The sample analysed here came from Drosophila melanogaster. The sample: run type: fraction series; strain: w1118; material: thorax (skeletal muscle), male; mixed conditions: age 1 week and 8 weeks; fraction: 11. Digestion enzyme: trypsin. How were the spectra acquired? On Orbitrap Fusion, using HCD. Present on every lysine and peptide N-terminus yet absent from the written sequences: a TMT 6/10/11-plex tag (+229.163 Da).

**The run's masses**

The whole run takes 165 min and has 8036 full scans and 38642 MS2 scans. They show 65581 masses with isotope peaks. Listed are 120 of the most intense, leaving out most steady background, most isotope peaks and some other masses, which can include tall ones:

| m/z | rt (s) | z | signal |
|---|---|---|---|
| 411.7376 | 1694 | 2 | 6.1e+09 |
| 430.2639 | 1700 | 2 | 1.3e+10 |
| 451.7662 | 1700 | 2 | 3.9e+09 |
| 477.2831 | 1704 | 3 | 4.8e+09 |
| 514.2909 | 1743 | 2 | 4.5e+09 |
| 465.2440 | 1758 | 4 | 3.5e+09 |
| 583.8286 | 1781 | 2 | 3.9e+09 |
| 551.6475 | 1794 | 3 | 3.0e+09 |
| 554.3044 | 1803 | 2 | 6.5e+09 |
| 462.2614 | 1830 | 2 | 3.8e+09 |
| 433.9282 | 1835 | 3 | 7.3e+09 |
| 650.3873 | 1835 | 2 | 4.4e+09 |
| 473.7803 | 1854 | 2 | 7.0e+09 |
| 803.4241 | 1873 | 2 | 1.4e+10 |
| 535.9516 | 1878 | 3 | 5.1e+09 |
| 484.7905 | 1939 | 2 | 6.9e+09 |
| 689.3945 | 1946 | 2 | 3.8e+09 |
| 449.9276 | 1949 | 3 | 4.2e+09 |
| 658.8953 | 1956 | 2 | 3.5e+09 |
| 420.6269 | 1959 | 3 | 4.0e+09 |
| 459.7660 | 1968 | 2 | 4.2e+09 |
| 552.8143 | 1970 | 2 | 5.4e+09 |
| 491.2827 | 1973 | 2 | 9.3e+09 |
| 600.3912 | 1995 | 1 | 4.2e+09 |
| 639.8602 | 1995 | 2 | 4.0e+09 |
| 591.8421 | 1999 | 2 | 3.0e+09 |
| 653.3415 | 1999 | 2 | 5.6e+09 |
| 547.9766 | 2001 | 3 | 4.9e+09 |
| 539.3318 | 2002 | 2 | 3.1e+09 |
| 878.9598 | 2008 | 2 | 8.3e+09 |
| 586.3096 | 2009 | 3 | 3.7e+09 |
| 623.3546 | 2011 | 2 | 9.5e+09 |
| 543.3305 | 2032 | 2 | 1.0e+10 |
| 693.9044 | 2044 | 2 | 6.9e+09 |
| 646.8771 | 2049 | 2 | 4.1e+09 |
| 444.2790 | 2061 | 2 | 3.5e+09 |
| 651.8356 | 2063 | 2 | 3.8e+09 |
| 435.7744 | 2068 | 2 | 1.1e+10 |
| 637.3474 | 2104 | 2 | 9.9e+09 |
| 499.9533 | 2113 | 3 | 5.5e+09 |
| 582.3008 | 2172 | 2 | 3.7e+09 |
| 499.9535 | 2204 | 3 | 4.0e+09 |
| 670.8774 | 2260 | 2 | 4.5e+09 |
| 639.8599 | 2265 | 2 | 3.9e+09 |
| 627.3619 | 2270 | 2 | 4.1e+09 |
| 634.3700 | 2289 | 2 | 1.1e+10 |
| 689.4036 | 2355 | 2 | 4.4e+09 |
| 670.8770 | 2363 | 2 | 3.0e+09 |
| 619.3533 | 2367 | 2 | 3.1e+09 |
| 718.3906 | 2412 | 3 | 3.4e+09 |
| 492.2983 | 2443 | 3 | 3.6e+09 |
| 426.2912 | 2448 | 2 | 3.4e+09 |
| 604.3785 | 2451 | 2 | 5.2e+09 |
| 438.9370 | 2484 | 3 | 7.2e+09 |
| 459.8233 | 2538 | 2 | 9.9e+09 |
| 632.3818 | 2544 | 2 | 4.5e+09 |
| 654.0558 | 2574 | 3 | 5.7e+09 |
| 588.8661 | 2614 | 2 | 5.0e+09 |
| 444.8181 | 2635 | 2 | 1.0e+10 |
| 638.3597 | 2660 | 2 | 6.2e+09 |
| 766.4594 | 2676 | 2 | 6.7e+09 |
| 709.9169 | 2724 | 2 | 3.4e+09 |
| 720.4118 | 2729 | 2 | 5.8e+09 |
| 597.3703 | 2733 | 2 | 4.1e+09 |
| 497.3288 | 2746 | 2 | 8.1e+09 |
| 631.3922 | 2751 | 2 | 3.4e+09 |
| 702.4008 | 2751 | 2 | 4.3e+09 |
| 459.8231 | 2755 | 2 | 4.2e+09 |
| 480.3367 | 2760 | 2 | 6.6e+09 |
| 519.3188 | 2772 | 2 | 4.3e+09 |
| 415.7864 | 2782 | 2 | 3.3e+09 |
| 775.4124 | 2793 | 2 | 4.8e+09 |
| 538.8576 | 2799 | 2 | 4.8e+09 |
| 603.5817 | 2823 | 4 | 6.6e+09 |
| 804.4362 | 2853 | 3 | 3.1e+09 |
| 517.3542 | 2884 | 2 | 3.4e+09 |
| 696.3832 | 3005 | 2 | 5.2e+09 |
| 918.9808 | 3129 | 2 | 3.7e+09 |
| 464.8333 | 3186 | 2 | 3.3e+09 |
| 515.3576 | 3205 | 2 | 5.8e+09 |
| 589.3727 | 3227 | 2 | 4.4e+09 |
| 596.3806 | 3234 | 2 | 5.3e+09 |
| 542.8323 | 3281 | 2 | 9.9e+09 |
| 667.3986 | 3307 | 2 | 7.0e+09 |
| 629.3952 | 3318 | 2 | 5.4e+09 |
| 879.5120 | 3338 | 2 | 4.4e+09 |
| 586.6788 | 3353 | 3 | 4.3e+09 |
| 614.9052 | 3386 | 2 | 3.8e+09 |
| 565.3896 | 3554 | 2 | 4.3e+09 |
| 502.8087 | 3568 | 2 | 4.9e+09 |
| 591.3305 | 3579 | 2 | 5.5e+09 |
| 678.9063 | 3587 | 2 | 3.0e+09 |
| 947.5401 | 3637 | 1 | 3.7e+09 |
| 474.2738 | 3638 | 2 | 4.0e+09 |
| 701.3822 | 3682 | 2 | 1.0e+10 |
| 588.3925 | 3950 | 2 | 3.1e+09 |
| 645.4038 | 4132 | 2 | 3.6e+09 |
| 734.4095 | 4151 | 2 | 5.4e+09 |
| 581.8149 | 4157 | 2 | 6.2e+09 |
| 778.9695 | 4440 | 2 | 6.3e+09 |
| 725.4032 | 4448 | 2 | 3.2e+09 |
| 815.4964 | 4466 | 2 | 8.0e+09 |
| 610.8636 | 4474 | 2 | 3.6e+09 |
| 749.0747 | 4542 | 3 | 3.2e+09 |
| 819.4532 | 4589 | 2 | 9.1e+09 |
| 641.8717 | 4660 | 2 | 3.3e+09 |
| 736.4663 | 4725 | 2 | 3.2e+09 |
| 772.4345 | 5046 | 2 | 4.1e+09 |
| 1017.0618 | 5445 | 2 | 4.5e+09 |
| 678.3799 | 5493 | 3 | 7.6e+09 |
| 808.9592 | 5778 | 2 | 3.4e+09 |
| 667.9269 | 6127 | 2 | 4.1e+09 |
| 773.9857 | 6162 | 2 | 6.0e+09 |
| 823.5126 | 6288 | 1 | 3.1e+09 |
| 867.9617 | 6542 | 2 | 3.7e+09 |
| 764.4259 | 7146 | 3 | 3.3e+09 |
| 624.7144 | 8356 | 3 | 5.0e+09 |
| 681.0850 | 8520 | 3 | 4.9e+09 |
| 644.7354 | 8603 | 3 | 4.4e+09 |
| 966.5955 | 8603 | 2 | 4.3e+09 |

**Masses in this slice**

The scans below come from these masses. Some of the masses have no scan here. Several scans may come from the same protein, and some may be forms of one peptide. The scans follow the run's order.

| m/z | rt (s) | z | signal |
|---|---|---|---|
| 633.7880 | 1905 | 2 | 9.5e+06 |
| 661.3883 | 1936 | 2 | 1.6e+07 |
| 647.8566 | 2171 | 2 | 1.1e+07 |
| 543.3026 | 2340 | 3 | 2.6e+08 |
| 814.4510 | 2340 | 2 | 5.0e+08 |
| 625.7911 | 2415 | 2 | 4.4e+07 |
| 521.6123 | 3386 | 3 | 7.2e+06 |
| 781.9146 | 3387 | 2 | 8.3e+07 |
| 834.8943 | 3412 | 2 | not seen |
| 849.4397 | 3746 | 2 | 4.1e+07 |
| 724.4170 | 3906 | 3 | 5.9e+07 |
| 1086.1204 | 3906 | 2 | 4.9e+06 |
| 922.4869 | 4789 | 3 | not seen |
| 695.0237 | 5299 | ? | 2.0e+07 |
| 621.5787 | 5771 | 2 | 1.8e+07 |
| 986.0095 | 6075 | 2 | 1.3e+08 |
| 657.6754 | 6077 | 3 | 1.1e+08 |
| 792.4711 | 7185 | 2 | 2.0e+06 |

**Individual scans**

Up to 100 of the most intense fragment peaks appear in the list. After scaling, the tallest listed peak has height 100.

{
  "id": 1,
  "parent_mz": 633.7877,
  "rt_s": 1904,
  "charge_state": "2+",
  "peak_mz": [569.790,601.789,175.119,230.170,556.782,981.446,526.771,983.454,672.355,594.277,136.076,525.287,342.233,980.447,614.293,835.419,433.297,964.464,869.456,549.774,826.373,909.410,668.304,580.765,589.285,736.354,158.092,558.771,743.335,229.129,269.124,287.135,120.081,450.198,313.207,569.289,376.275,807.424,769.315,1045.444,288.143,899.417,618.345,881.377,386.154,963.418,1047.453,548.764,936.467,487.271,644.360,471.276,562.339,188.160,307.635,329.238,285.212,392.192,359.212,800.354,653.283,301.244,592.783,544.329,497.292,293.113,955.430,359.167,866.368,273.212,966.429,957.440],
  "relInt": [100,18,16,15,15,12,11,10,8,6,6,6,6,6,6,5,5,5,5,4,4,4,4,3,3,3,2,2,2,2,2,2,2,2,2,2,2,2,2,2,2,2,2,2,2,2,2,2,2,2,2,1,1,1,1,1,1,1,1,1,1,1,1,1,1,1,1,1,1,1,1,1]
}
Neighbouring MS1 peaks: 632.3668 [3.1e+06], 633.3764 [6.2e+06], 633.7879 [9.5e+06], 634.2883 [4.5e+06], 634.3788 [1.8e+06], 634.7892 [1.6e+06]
Assigned peaks:
601.789,parent-CH4SO²⁺
175.119,y1
230.170,cleaved tag
136.076,imm(Y)
614.293,y4
826.373,y6-CH4SO
589.285,b3-CH4SO
736.354,b4-CH4SO
158.092,y1-NH3
743.335,y5
287.135,y2-NH3
120.081,imm(F)
450.198,y3-NH3
899.417,b5-CH4SO
963.418,b5
800.354,b4
653.283,b3
Top candidate: M(ox)M(ox)EFYER
Confidence in the match: strong

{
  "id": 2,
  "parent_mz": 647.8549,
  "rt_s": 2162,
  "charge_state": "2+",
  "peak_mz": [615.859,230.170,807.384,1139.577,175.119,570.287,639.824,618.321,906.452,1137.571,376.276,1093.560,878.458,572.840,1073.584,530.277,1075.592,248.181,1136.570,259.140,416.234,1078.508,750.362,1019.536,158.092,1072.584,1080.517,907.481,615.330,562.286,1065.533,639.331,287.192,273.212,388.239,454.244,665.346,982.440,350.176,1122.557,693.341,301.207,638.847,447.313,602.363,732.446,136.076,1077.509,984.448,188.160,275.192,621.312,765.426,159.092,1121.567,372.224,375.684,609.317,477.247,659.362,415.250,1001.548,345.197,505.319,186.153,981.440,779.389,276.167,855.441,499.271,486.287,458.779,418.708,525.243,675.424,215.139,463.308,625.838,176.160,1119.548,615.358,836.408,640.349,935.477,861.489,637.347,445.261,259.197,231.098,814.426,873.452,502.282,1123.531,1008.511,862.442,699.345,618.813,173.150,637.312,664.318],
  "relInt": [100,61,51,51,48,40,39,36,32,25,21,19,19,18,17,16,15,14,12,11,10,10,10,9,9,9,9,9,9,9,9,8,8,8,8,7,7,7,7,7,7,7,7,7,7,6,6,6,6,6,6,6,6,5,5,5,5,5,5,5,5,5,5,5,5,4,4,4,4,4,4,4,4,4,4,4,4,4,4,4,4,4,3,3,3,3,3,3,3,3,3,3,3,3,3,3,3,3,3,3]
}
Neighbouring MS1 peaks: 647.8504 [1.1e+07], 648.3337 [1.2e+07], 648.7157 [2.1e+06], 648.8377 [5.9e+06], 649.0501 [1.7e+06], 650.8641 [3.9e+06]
Assigned peaks:
230.170,cleaved tag
807.384,b6
175.119,y1
906.452,b7
878.458,a7
530.277,b3
259.140,y2-NH3
416.234,b2
750.362,b5
1019.536,b8
158.092,y1-NH3
287.192,b1
388.239,a2
665.346,a4
693.341,b4
638.847,parent-H2O²⁺
602.363,y6
136.076,imm(Y)
765.426,y7
372.224,y3-NH3
779.389,a6
276.167,y2
259.197,a1
502.282,a3
1008.511,y9
862.442,y8-NH3
Top candidate: GENYGGVLTR
Confidence in the match: strong

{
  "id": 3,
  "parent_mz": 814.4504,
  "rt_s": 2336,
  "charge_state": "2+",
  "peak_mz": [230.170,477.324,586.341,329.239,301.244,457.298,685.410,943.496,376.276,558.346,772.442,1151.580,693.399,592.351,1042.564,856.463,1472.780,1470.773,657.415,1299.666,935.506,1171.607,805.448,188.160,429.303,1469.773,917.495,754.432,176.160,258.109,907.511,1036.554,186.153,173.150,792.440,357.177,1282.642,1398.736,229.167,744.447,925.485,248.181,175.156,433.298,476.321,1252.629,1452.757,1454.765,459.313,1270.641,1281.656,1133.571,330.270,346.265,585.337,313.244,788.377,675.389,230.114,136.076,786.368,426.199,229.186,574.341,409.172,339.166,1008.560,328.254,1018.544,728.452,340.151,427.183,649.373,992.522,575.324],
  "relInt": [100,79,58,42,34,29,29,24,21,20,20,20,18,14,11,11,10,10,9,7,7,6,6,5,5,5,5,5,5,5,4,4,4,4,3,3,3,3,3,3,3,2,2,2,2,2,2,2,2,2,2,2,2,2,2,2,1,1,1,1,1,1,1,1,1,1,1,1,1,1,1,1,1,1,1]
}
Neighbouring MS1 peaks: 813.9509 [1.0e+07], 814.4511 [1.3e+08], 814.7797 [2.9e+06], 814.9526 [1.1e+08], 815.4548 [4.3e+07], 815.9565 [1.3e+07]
Assigned peaks:
230.170,cleaved tag
477.324,y2
586.341,b3
329.239,b1
301.244,a1
457.298,b2
685.410,b4
943.496,y6
376.276,y1
558.346,a3
772.442,b5
1151.580,b8
693.399,y4
592.351,y3
1042.564,y7
856.463,y5
657.415,a4
1299.666,y9
935.506,b6
1171.607,y8
805.448,parent-H2O²⁺
429.303,a2
917.495,b6-H2O
754.432,b5-H2O
258.109,internal QE
907.511,a6
1036.554,b7
357.177,internal QEV
1282.642,y9-NH3
744.447,a5
925.485,y6-H2O
1252.629,b9
459.313,y2-H2O
1281.656,y9-H2O
1133.571,b8-H2O
675.389,y4-H2O
230.114,internal QE-CO
136.076,imm(Y)
574.341,y3-H2O
339.166,internal QEV-H2O
1008.560,a7
1018.544,b7-H2O
575.324,y3-NH3
Top candidate: VQEVSYTDTK
Confidence in the match: very strong

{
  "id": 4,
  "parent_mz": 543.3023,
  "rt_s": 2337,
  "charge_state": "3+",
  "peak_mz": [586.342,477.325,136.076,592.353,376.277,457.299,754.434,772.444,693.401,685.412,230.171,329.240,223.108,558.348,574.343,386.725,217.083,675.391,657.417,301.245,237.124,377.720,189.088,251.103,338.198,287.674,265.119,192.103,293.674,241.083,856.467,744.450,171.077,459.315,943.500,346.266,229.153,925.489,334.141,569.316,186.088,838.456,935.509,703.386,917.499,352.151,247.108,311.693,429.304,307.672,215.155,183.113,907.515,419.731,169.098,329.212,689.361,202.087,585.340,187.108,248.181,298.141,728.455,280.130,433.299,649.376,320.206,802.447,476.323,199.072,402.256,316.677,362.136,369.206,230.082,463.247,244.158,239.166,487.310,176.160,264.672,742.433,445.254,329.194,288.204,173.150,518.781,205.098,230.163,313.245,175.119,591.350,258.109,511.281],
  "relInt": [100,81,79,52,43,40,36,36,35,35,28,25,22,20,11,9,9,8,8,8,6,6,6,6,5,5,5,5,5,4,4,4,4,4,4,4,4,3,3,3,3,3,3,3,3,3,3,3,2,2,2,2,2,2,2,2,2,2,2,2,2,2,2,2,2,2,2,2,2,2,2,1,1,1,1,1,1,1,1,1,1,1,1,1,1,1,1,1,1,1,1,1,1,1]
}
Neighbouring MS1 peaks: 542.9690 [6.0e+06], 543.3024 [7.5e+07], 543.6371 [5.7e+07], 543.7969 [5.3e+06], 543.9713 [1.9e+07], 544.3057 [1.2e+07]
Same neutral mass as scan 3, at another charge and at about the same time. Recurring here: scan 3's b5, b6, y1, y2, y3, y4, y5 and y6.
Assigned peaks:
586.342,b3
477.325,y2
136.076,imm(Y)
592.353,y3
376.277,y1
457.299,b2
754.434,b5-H2O
772.444,b5
693.401,y4
685.412,b4
230.171,cleaved tag
329.240,b1
223.108,internal SY-CO
558.348,a3
574.343,y3-H2O
217.083,internal TD
675.391,y4-H2O
657.417,a4
301.245,a1
237.124,internal YT-CO
189.088,internal TD-CO
251.103,internal SY
338.198,y4-H2O²⁺
287.674,y3-H2O²⁺
265.119,internal YT
856.467,y5
744.450,a5
459.315,y2-H2O
943.500,y6
925.489,y6-H2O
334.141,internal SYT-H2O
569.316,b3-NH3
838.456,y5-H2O
935.509,b6
917.499,b6-H2O
352.151,internal SYT
247.108,internal YT-H2O
429.304,a2
907.515,a6
419.731,y5-H2O²⁺
169.098,internal VS-H2O
187.108,internal VS
199.072,internal TD-H2O
463.247,y6-H2O²⁺
239.166,y2²⁺
230.163,y2-H2O²⁺
258.109,internal QE
Top candidate: VQEVSYTDTK
Confidence in the match: very strong

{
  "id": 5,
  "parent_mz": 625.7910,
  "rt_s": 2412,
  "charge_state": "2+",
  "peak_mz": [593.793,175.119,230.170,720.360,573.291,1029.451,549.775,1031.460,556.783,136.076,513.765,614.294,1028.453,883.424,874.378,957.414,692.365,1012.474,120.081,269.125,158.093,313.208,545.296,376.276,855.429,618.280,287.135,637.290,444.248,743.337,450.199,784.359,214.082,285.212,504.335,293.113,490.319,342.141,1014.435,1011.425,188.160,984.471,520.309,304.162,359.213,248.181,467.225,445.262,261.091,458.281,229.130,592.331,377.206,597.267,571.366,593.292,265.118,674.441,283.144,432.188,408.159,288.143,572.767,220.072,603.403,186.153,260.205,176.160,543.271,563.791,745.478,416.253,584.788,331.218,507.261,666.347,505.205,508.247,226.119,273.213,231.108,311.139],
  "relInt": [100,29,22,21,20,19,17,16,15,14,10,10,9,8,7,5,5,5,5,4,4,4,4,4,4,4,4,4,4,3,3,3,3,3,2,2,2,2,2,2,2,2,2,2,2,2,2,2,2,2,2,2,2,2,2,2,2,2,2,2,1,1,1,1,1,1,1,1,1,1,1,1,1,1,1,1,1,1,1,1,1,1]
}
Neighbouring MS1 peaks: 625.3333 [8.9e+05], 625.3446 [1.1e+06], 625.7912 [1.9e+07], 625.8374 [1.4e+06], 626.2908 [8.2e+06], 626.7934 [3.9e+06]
Against scan 1, this peptide measures about 15.99 Da lighter. The peaks in common include scan 1's y1, y4 and y5. Shifted by that mass: that scan's b3 to 637.290, b4 to 784.359.
Assigned peaks:
593.793,parent-CH4SO²⁺
175.119,y1
230.170,cleaved tag
720.360,b4-CH4SO
573.291,b3-CH4SO
136.076,imm(Y)
614.294,y4
883.424,b5-CH4SO
874.378,y6
120.081,imm(F)
158.093,y1-NH3
287.135,y2-NH3
637.290,b3
444.248,b2-CH4SO
743.337,y5
450.199,y3-NH3
784.359,b4
304.162,y2
467.225,y3
377.206,b1
597.267,y4-NH3
408.159,internal MEF
508.247,b2
Top candidate: M(ox)MEFYER
Confidence in the match: very strong

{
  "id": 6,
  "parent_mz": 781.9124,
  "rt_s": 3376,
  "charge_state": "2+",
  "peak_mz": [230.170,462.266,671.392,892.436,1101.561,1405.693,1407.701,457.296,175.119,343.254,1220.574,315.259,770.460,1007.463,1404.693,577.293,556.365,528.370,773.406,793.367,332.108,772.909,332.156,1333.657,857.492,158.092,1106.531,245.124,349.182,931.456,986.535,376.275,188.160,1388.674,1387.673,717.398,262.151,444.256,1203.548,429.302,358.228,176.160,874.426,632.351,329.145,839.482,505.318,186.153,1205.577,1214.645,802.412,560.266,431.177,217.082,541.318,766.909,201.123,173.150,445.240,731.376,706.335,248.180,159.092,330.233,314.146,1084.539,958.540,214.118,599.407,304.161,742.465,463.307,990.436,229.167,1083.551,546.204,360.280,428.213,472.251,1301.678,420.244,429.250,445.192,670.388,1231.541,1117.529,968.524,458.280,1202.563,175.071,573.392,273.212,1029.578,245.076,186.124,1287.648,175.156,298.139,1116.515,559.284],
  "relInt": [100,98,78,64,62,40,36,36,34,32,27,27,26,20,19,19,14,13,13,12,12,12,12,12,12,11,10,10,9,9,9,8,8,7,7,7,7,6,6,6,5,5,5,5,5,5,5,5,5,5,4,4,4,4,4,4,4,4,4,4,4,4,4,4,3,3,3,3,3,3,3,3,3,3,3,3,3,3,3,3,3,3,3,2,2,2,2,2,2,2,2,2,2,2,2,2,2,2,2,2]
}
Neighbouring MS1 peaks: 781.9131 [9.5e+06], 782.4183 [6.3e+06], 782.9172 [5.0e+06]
Assigned peaks:
230.170,cleaved tag
462.266,y4
671.392,b4
892.436,y8
1101.561,b8
457.296,b2
175.119,y1
343.254,b1
1220.574,y11
315.259,a1
770.460,b5
1007.463,y9
577.293,y5
556.365,b3
528.370,a3
773.406,parent-NH3²⁺
793.367,y7
332.108,internal SED
772.909,parent-H2O²⁺
332.156,y3-NH3
857.492,b6
158.092,y1-NH3
1106.531,y10
245.124,y2-NH3
349.182,y3
986.535,b7
262.151,y2
444.256,y4-H2O
1203.548,y11-NH3
429.302,a2
874.426,y8-H2O
329.145,internal NVD
839.482,b6-H2O
1214.645,b9
560.266,y5-NH3
431.177,internal DVSE
217.082,internal SE
201.123,internal IS
445.240,y4-NH3
706.335,y6
1084.539,b8-NH3
958.540,a7
214.118,internal NV
742.465,a5
990.436,y9-NH3
1083.551,b8-H2O
428.213,internal NVDV
1301.678,b10
445.192,internal SEDI
968.524,b7-H2O
1202.563,y11-H2O
175.071,internal SS
245.076,internal ED
186.124,internal NV-CO
559.284,y5-H2O
Top candidate: LNVDVSEDISSR
Confidence in the match: very strong

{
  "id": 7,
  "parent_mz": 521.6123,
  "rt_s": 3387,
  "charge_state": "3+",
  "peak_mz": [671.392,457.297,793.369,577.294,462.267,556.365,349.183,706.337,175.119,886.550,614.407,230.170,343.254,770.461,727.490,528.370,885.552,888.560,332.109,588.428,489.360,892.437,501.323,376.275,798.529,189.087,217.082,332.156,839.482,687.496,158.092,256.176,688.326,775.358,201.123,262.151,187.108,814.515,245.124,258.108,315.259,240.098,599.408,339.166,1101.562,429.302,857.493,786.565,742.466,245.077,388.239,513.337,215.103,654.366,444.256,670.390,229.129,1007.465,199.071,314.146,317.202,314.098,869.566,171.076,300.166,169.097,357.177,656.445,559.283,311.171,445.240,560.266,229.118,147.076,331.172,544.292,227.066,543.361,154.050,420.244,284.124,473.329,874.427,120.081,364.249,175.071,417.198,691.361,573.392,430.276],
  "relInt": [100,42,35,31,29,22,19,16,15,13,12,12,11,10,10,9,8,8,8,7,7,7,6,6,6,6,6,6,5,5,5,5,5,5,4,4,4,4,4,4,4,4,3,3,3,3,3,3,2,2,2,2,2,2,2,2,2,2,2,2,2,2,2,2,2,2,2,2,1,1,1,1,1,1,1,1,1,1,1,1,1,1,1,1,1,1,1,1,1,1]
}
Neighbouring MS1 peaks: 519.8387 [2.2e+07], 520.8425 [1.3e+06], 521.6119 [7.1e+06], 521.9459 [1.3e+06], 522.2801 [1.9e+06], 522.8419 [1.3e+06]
The same neutral mass as scan 6, in a different charge state and at about the same time. Recurring here: that scan's y2, y3, y4, y5, y6, y7, y8 and y9.
Assigned peaks:
671.392,b4
457.297,b2
793.369,y7
577.294,y5
462.267,y4
556.365,b3
349.183,y3
706.337,y6
175.119,y1
230.170,cleaved tag
343.254,b1
770.461,b5
528.370,a3
332.109,internal SED
892.437,y8
189.087,internal SE-CO
217.082,internal SE
332.156,y3-NH3
839.482,b6-H2O
158.092,y1-NH3
688.326,y6-H2O
775.358,y7-H2O
201.123,internal IS
262.151,y2
187.108,internal VS
245.124,y2-NH3
315.259,a1
1101.562,b8
429.302,a2
857.493,b6
742.466,a5
245.077,internal ED
215.103,internal VD
654.366,b4-NH3
444.256,y4-H2O
1007.465,y9
199.071,internal SE-H2O
314.098,internal SED-H2O
169.097,internal VS-H2O
559.283,y5-H2O
445.240,y4-NH3
560.266,y5-NH3
229.118,internal DI
147.076,internal SS-CO
331.172,y3-H2O
227.066,internal ED-H2O
874.427,y8-H2O
175.071,internal SS
Top candidate: LNVDVSEDISSR
Confidence in the match: very strong

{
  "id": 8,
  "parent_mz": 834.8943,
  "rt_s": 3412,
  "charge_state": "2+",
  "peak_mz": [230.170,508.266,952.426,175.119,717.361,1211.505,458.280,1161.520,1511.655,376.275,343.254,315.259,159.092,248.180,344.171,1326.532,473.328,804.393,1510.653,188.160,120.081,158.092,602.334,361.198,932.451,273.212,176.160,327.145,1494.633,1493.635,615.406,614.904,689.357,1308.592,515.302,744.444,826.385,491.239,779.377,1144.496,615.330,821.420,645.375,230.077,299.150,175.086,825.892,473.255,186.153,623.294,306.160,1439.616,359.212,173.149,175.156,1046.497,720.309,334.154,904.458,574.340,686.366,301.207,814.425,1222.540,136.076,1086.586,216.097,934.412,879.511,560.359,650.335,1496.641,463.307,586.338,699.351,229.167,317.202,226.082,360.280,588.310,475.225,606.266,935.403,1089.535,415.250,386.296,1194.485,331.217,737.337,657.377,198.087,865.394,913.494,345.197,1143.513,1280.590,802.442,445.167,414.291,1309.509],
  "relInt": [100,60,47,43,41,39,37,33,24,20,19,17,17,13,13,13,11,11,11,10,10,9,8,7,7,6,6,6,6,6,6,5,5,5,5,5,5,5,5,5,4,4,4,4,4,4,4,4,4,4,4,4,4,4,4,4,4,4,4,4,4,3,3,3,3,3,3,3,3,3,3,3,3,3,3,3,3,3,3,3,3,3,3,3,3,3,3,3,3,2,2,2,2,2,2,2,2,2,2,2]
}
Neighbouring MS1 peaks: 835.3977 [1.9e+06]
Assigned peaks:
230.170,cleaved tag
508.266,y3
952.426,y7
175.119,y1
717.361,b5
1211.505,y10
458.280,b2
1161.520,b9
343.254,b1
315.259,a1
159.092,imm(W)
344.171,y2-NH3
1326.532,y11
804.393,b6
120.081,imm(F)
158.092,y1-NH3
602.334,b4
361.198,y2
932.451,b7
1308.592,b10
515.302,b3
826.385,parent-NH3²⁺
491.239,y3-NH3
1144.496,b9-NH3
230.077,internal ND
825.892,parent-H2O²⁺
623.294,y4
306.160,internal FW-CO
1046.497,b8
720.309,y5-NH3
334.154,internal FW
904.458,a7
574.340,a4
216.097,internal SQ
934.412,y7-H2O
699.351,b5-H2O
935.403,y7-NH3
1194.485,y10-NH3
737.337,y5
198.087,internal SQ-H2O
865.394,y6
1143.513,b9-H2O
1280.590,a10
445.167,internal DSQN
1309.509,y11-NH3
Top candidate: LDGSDSQNDFWR
Confidence in the match: very strong

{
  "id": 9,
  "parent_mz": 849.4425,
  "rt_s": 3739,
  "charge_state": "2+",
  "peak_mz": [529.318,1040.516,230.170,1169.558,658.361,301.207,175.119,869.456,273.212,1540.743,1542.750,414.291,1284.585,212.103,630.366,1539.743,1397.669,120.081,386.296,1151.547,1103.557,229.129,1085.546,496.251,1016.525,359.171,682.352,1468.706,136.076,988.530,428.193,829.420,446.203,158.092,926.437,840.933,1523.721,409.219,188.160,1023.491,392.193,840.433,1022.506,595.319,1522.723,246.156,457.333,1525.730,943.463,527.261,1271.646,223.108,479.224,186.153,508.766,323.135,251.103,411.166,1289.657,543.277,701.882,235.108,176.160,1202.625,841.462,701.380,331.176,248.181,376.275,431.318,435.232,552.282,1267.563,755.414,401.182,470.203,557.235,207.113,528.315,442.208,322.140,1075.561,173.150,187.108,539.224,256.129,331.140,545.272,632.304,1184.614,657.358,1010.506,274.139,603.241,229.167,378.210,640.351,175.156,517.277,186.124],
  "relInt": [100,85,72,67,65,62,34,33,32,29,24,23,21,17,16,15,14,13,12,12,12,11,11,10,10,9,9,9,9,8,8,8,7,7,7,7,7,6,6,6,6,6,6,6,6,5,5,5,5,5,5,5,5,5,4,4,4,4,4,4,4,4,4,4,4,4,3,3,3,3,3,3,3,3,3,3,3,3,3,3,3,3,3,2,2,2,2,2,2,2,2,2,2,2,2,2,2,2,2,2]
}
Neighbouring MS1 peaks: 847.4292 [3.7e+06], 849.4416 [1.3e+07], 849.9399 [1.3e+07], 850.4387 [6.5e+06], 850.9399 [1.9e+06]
Assigned peaks:
529.318,b3
1040.516,y9
230.170,cleaved tag
1169.558,y10
658.361,b4
301.207,b1
175.119,y1
869.456,b6
273.212,a1
414.291,b2
1284.585,y11
212.103,internal PN
630.366,a4
1397.669,y12
120.081,imm(F)
386.296,a2
1151.547,y10-H2O
1103.557,b8
229.129,y2-NH3
1085.546,b8-H2O
496.251,y4
1016.525,b7
359.171,internal PNF
682.352,y6
136.076,imm(Y)
988.530,a7
829.420,y7
446.203,internal PNFS
158.092,y1-NH3
926.437,y8-NH3
840.933,parent-H2O²⁺ isotope
409.219,y3
1023.491,y9-NH3
392.193,y3-NH3
840.433,parent-H2O²⁺
1022.506,y9-H2O
595.319,y5
246.156,y2
943.463,y8
1271.646,b10-H2O
223.108,internal SY-CO
479.224,y4-NH3
251.103,internal SY
1289.657,b10
235.108,internal FS
1202.625,b9
841.462,a6
1267.563,y11-NH3
755.414,b5
207.113,internal FS-CO
322.140,internal SYA
1075.561,a8
187.108,internal SV
256.129,internal SVS-H2O
545.272,internal PNFSV
632.304,internal PNFSVS
1184.614,b9-H2O
274.139,internal SVS
640.351,b4-H2O
Top candidate: AIDEPNFSVSYAR
Confidence in the match: very strong

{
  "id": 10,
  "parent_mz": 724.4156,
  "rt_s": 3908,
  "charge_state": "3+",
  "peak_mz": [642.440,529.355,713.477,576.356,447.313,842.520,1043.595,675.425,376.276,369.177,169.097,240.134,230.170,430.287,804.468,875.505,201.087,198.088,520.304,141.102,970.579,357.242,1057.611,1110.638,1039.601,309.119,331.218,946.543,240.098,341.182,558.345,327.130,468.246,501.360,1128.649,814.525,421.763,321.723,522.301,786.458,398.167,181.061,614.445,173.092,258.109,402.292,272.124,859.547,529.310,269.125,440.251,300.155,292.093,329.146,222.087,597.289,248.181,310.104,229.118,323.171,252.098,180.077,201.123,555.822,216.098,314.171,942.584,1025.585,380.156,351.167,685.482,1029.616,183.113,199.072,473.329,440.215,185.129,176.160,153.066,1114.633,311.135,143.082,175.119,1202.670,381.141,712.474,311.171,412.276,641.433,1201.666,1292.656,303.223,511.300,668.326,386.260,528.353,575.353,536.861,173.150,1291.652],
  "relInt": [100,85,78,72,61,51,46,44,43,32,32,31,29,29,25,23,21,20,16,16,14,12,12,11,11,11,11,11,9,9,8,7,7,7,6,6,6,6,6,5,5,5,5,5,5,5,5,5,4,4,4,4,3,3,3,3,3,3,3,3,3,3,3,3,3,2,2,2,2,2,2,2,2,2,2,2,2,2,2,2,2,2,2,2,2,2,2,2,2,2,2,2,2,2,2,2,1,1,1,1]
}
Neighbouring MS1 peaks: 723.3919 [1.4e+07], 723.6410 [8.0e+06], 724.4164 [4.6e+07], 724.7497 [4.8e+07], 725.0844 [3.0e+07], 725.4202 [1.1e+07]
Assigned peaks:
642.440,b4
529.355,b3
713.477,b5
576.356,y3
447.313,y2
842.520,b6
1043.595,y8
675.425,y4
376.276,y1
369.177,internal PAAE
169.097,internal AP
240.134,internal APA
230.170,cleaved tag
430.287,b2
804.468,y5
875.505,y6
201.087,internal AE
198.088,internal QS-H2O
141.102,internal AP-CO
970.579,b7
1057.611,b8
1110.638,b9-H2O
1039.601,b8-H2O
331.218,b1
946.543,y7
240.098,internal EQ-H2O
558.345,y3-H2O
468.246,internal PAAEV
501.360,a3
1128.649,b9
814.525,a6
522.301,y8²⁺
786.458,y5-H2O
614.445,a4
173.092,internal AE-CO
258.109,internal EQ
402.292,a2
272.124,internal AAE
300.155,internal AEV
329.146,internal AEQ
597.289,internal PAAEVE
229.118,internal EV
201.123,internal EV-CO
216.098,internal QS
314.171,internal IAE
942.584,a7
1025.585,y8-H2O
685.482,a5
1029.616,a8
185.129,internal IA
1114.633,y9
311.135,internal AEQ-H2O
143.082,internal AA
1202.670,y10 isotope
311.171,internal APAA
412.276,b2-H2O
1201.666,y10
303.223,a1
Top candidate: TVVIAEQSAPAAEVEAK
Confidence in the match: very strong

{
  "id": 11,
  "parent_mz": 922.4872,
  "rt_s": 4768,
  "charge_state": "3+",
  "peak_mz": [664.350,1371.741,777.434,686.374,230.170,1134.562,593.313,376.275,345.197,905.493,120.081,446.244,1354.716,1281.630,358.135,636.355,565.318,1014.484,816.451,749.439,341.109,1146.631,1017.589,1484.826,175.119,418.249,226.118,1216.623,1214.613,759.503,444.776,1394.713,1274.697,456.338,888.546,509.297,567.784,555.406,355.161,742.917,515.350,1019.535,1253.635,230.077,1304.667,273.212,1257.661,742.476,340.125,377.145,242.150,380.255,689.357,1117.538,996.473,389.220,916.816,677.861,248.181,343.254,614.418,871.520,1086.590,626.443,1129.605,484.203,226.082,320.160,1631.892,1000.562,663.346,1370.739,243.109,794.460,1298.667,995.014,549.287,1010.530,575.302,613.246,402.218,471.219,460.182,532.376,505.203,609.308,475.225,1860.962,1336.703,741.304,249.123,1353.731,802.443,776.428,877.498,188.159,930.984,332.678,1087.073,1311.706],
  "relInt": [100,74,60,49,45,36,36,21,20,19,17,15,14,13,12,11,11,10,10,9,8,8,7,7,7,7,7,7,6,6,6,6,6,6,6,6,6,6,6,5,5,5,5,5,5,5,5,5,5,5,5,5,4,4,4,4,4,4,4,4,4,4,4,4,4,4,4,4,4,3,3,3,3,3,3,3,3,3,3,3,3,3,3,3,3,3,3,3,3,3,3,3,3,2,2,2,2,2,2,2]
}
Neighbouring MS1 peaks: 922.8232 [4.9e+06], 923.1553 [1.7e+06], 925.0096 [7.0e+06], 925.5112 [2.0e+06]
Assigned peaks:
664.350,b4
1371.741,y9
777.434,b5
686.374,y9²⁺
230.170,cleaved tag
1134.562,b8
593.313,b3
376.275,y1
345.197,b1
905.493,b6
120.081,imm(F)
446.244,b2
1354.716,y9-NH3
1281.630,b9
358.135,internal QND
636.355,a4
565.318,a3
816.451,y11²⁺
749.439,a5
1146.631,y7
1017.589,y6
1484.826,y10
418.249,a2
226.118,internal PQ
759.503,y4
444.776,y5²⁺
1394.713,b10
1274.697,y8
888.546,y5
509.297,y6²⁺
355.161,internal PQE
742.917,y10²⁺
515.350,y2-NH3
1019.535,b7
1253.635,a9
230.077,internal ND
1257.661,y8-NH3
742.476,y4-NH3
377.145,internal NDF
242.150,internal IQ
380.255,y4²⁺
1117.538,b8-NH3
916.816,parent-NH3³⁺
677.861,y9-NH3²⁺
614.418,y3-NH3
871.520,y5-NH3
1129.605,y7-NH3
484.203,internal PQEE
320.160,internal TFA
1631.892,y11
1000.562,y6-NH3
243.109,internal QN
995.014,y14²⁺
575.302,b3-H2O
613.246,internal PQEEE
471.219,internal IQND
532.376,y2
505.203,internal QNDF
1860.962,y13
741.304,internal PQEEEQ
249.123,internal TF
1353.731,y9-H2O
877.498,a6
930.984,y13²⁺
1087.073,y16²⁺
Top candidate: DTFAIQNDFLPQEEEQVRK
Confidence in the match: very strong

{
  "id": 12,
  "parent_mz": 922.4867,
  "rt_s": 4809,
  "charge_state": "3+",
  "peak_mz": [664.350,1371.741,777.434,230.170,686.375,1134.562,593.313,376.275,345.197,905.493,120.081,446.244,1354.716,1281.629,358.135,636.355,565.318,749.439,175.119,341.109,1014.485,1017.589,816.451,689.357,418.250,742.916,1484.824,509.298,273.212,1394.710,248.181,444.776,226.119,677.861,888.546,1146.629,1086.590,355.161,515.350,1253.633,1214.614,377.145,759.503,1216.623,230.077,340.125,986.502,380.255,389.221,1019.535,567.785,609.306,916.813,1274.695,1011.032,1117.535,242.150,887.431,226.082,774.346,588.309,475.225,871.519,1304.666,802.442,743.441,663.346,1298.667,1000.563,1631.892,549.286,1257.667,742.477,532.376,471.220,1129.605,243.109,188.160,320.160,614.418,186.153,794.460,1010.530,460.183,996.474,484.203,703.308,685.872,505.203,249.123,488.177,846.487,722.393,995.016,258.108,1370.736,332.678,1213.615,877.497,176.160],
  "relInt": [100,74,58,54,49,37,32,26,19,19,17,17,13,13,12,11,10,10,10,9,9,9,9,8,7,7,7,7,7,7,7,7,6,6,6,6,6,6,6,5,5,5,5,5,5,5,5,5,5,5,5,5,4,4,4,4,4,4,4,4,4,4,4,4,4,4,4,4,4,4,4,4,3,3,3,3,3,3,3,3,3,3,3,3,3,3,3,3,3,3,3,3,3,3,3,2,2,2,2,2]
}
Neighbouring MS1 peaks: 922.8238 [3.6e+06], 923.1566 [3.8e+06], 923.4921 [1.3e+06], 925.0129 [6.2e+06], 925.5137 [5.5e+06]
The same precursor as scan 11. Shared peaks include that scan's y8, y9, y9²⁺, y10, y10²⁺, y11, y11²⁺ and y14²⁺.
Assigned peaks:
664.350,b4
1371.741,y9
777.434,b5
230.170,cleaved tag
686.375,y9²⁺
1134.562,b8
593.313,b3
376.275,y1
345.197,b1
905.493,b6
120.081,imm(F)
446.244,b2
1354.716,y9-NH3
1281.629,b9
358.135,internal QND
636.355,a4
565.318,a3
749.439,a5
1017.589,y6
816.451,y11²⁺
418.250,a2
742.916,y10²⁺
1484.824,y10
509.298,y6²⁺
1394.710,b10
444.776,y5²⁺
226.119,internal PQ
677.861,y9-NH3²⁺
888.546,y5
1146.629,y7
355.161,internal PQE
515.350,y2-NH3
1253.633,a9
377.145,internal NDF
759.503,y4
230.077,internal ND
986.502,y14-NH3²⁺
380.255,y4²⁺
1019.535,b7
916.813,parent-NH3³⁺
1274.695,y8
1117.535,b8-NH3
242.150,internal IQ
871.519,y5-NH3
1000.563,y6-NH3
1631.892,y11
1257.667,y8-NH3
742.477,y4-NH3
532.376,y2
471.220,internal IQND
1129.605,y7-NH3
243.109,internal QN
320.160,internal TFA
614.418,y3-NH3
484.203,internal PQEE
505.203,internal QNDF
249.123,internal TF
995.016,y14²⁺
258.108,internal QE
877.497,a6
Top candidate: DTFAIQNDFLPQEEEQVRK
Confidence in the match: very strong

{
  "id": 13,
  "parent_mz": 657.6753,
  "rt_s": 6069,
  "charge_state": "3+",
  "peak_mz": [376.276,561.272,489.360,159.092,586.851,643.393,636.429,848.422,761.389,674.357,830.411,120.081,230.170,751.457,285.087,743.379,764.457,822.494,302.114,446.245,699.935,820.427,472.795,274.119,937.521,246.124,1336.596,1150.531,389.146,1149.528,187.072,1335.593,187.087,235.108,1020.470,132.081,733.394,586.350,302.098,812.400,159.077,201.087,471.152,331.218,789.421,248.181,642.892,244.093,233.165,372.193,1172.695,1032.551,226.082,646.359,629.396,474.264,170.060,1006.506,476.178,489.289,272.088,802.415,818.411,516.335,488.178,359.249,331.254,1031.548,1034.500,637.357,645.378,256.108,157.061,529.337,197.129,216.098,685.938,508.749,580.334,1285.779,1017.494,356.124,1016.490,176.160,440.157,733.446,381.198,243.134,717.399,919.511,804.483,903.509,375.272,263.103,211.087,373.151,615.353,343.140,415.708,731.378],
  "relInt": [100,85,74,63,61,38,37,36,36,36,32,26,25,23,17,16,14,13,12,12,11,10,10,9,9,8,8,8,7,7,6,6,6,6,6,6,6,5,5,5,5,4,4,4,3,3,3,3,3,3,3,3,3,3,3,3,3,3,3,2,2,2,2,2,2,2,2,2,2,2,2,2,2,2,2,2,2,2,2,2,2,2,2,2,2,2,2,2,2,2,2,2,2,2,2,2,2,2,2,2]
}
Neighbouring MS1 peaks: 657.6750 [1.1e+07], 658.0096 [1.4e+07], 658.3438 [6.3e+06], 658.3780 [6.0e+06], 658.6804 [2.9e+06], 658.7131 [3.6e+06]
Assigned peaks:
376.276,y1
561.272,b3
489.360,y2
159.092,imm(W)
636.429,y3
848.422,b6
761.389,b5
674.357,b4
830.411,b6-H2O
120.081,imm(F)
230.170,cleaved tag
751.457,y4
743.379,b5-H2O
822.494,y5
302.114,internal WD
446.245,b2
820.427,a6
274.119,internal SW
937.521,y6
246.124,internal SW-CO
1336.596,b10 isotope
1150.531,b8 isotope
389.146,internal SWD
1149.528,b8
187.072,internal DA
1335.593,b10
235.108,internal DF-CO
733.394,a5
302.098,internal DAD
159.077,internal DA-CO
331.218,b1
646.359,a4
1006.506,a7
476.178,internal SSWD
488.178,internal WDAD
359.249,y1-NH3
1034.500,b7
256.108,internal SW-H2O
1017.494,b7-H2O isotope
1016.490,b7-H2O
733.446,y4-H2O
919.511,y6-H2O
804.483,y5-H2O
263.103,internal DF
373.151,internal WDA
Top candidate: TDDISSWDADFLK
Confidence in the match: very strong

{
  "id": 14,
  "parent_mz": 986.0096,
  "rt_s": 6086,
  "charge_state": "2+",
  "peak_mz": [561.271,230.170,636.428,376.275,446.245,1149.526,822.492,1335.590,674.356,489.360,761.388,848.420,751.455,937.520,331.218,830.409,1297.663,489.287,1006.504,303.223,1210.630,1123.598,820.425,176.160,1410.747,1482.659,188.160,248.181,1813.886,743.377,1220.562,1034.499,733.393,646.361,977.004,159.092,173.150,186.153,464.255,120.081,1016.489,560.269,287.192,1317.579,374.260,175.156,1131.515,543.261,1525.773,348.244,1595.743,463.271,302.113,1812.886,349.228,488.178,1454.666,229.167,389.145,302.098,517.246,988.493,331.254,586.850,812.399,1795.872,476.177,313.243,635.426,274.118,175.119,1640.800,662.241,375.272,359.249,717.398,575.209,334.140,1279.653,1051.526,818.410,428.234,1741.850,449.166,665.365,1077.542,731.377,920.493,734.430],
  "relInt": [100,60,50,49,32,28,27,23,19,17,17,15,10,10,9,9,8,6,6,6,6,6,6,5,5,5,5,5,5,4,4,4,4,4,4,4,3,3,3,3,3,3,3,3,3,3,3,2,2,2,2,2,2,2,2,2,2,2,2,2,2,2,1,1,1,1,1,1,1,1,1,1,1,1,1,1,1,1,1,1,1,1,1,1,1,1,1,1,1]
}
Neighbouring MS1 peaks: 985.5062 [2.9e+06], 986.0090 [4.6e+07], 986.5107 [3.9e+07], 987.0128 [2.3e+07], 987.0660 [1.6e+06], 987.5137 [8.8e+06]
Same neutral mass as scan 13, at another charge and at about the same time. Recurring here: that scan's b8, b10, y1, y2, y3, y4, y5 and y6.
Assigned peaks:
561.271,b3
230.170,cleaved tag
636.428,y3
376.275,y1
446.245,b2
1149.526,b8
822.492,y5
1335.590,b10
674.356,b4
489.360,y2
761.388,b5
848.420,b6
751.455,y4
937.520,y6
331.218,b1
830.409,b6-H2O
1297.663,y9
1006.504,a7
303.223,a1
1210.630,y8
1123.598,y7
820.425,a6
1410.747,y10
1482.659,b11
743.377,b5-H2O
1220.562,b9
1034.499,b7
733.393,a5
646.361,a4
977.004,parent-H2O²⁺
159.092,imm(W)
120.081,imm(F)
1016.489,b7-H2O
1317.579,b10-H2O
1131.515,b8-H2O
543.261,b3-H2O
1525.773,y11
1595.743,b12
302.113,internal WD
488.178,internal WDAD
1454.666,a11
389.145,internal SWD
302.098,internal DAD
476.177,internal SSWD
274.118,internal SW
1640.800,y12
359.249,y1-NH3
334.140,internal ADF
1279.653,y9-H2O
428.234,b2-H2O
449.166,internal DADF
920.493,y6-NH3
734.430,y4-NH3
Top candidate: TDDISSWDADFLK
Confidence in the match: very strong

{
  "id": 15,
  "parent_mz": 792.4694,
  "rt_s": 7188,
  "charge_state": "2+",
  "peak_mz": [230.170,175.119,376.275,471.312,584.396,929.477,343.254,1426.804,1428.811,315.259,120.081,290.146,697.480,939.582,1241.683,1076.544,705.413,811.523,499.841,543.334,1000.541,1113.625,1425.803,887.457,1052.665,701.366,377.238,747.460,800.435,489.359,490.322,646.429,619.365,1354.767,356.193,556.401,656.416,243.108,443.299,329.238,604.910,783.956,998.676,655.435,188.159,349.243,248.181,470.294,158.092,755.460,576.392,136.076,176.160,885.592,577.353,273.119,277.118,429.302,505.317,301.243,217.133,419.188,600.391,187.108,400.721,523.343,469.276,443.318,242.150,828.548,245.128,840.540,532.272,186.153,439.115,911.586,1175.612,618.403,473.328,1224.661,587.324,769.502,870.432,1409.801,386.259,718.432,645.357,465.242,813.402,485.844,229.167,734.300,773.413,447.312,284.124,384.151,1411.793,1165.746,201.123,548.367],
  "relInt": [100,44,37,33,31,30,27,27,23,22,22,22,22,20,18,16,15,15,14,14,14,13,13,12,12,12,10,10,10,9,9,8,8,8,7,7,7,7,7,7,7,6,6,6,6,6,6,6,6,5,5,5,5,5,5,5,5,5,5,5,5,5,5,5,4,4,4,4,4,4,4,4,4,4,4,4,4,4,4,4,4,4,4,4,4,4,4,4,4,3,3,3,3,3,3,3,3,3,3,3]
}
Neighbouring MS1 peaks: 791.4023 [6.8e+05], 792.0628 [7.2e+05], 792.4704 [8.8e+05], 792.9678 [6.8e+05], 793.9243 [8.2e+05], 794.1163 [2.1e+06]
Assigned peaks:
230.170,cleaved tag
175.119,y1
471.312,b2
584.396,b3
343.254,b1
315.259,a1
290.146,y2
697.480,b4
939.582,b6
1241.683,y10
811.523,b5
1000.541,y8
1113.625,y9
887.457,y7
1052.665,b7
356.193,internal INQ
556.401,a3
783.956,parent-NH3²⁺
158.092,y1-NH3
273.119,y2-NH3
419.188,y3
469.276,internal QLIN
443.318,a2
532.272,y4
911.586,a6
1224.661,y10-NH3
870.432,y7-NH3
645.357,y5
773.413,y6
1165.746,b8
Top candidate: LQLINQLIEDR
Confidence in the match: very strong

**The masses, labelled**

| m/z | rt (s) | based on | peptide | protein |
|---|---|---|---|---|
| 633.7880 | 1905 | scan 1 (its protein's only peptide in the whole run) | M(ox)M(ox)EFYER | ND-49 (rests on one peptide) |
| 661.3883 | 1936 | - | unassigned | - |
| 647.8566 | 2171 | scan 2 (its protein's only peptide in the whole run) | GENYGGVLTR | LP23833p (Q9VBT6) (rests on one peptide) |
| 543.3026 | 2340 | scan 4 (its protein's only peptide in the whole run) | VQEVSYTDTK | sgg (rests on one peptide) |
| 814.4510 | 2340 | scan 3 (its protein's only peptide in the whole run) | VQEVSYTDTK | sgg (rests on one peptide) |
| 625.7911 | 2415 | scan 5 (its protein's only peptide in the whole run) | M(ox)MEFYER | ND-49 (rests on one peptide) |
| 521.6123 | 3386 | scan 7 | LNVDVSEDISSR | eIF4G1 |
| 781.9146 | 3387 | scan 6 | LNVDVSEDISSR | eIF4G1 |
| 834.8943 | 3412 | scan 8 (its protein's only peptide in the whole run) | LDGSDSQNDFWR | Scm (rests on one peptide) |
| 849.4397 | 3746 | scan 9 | AIDEPNFSVSYAR | eIF4G1 |
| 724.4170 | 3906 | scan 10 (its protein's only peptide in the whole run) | TVVIAEQSAPAAEVEAK | Uncharacterized protein, isoform A (A1Z765) (rests on one peptide) |
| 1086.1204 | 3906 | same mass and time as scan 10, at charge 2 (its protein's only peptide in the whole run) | TVVIAEQSAPAAEVEAK | Uncharacterized protein, isoform A (A1Z765) (rests on one peptide) |
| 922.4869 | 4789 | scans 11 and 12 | DTFAIQNDFLPQEEEQVRK | SkpB |
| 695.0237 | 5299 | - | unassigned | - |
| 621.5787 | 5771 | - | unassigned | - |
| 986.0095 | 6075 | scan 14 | TDDISSWDADFLK | SkpB |
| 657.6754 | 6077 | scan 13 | TDDISSWDADFLK | SkpB |
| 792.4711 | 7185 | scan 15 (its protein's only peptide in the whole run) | LQLINQLIEDR | BOD1 (rests on one peptide) |

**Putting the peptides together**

- Scans 6, 7 and 9: 2 peptides of Eukaryotic translation initiation factor 4G1, isoform B (eIF4G1, A8DZ29). These scans cover residues 796-807 and 1047-1059 of its 1919 residues.
- Scans 11, 12, 13 and 14: 2 peptides of GEO01805p1 (SkpB, Q7KJ69). These scans cover residues 80-92 and 135-153 of its 161 residues.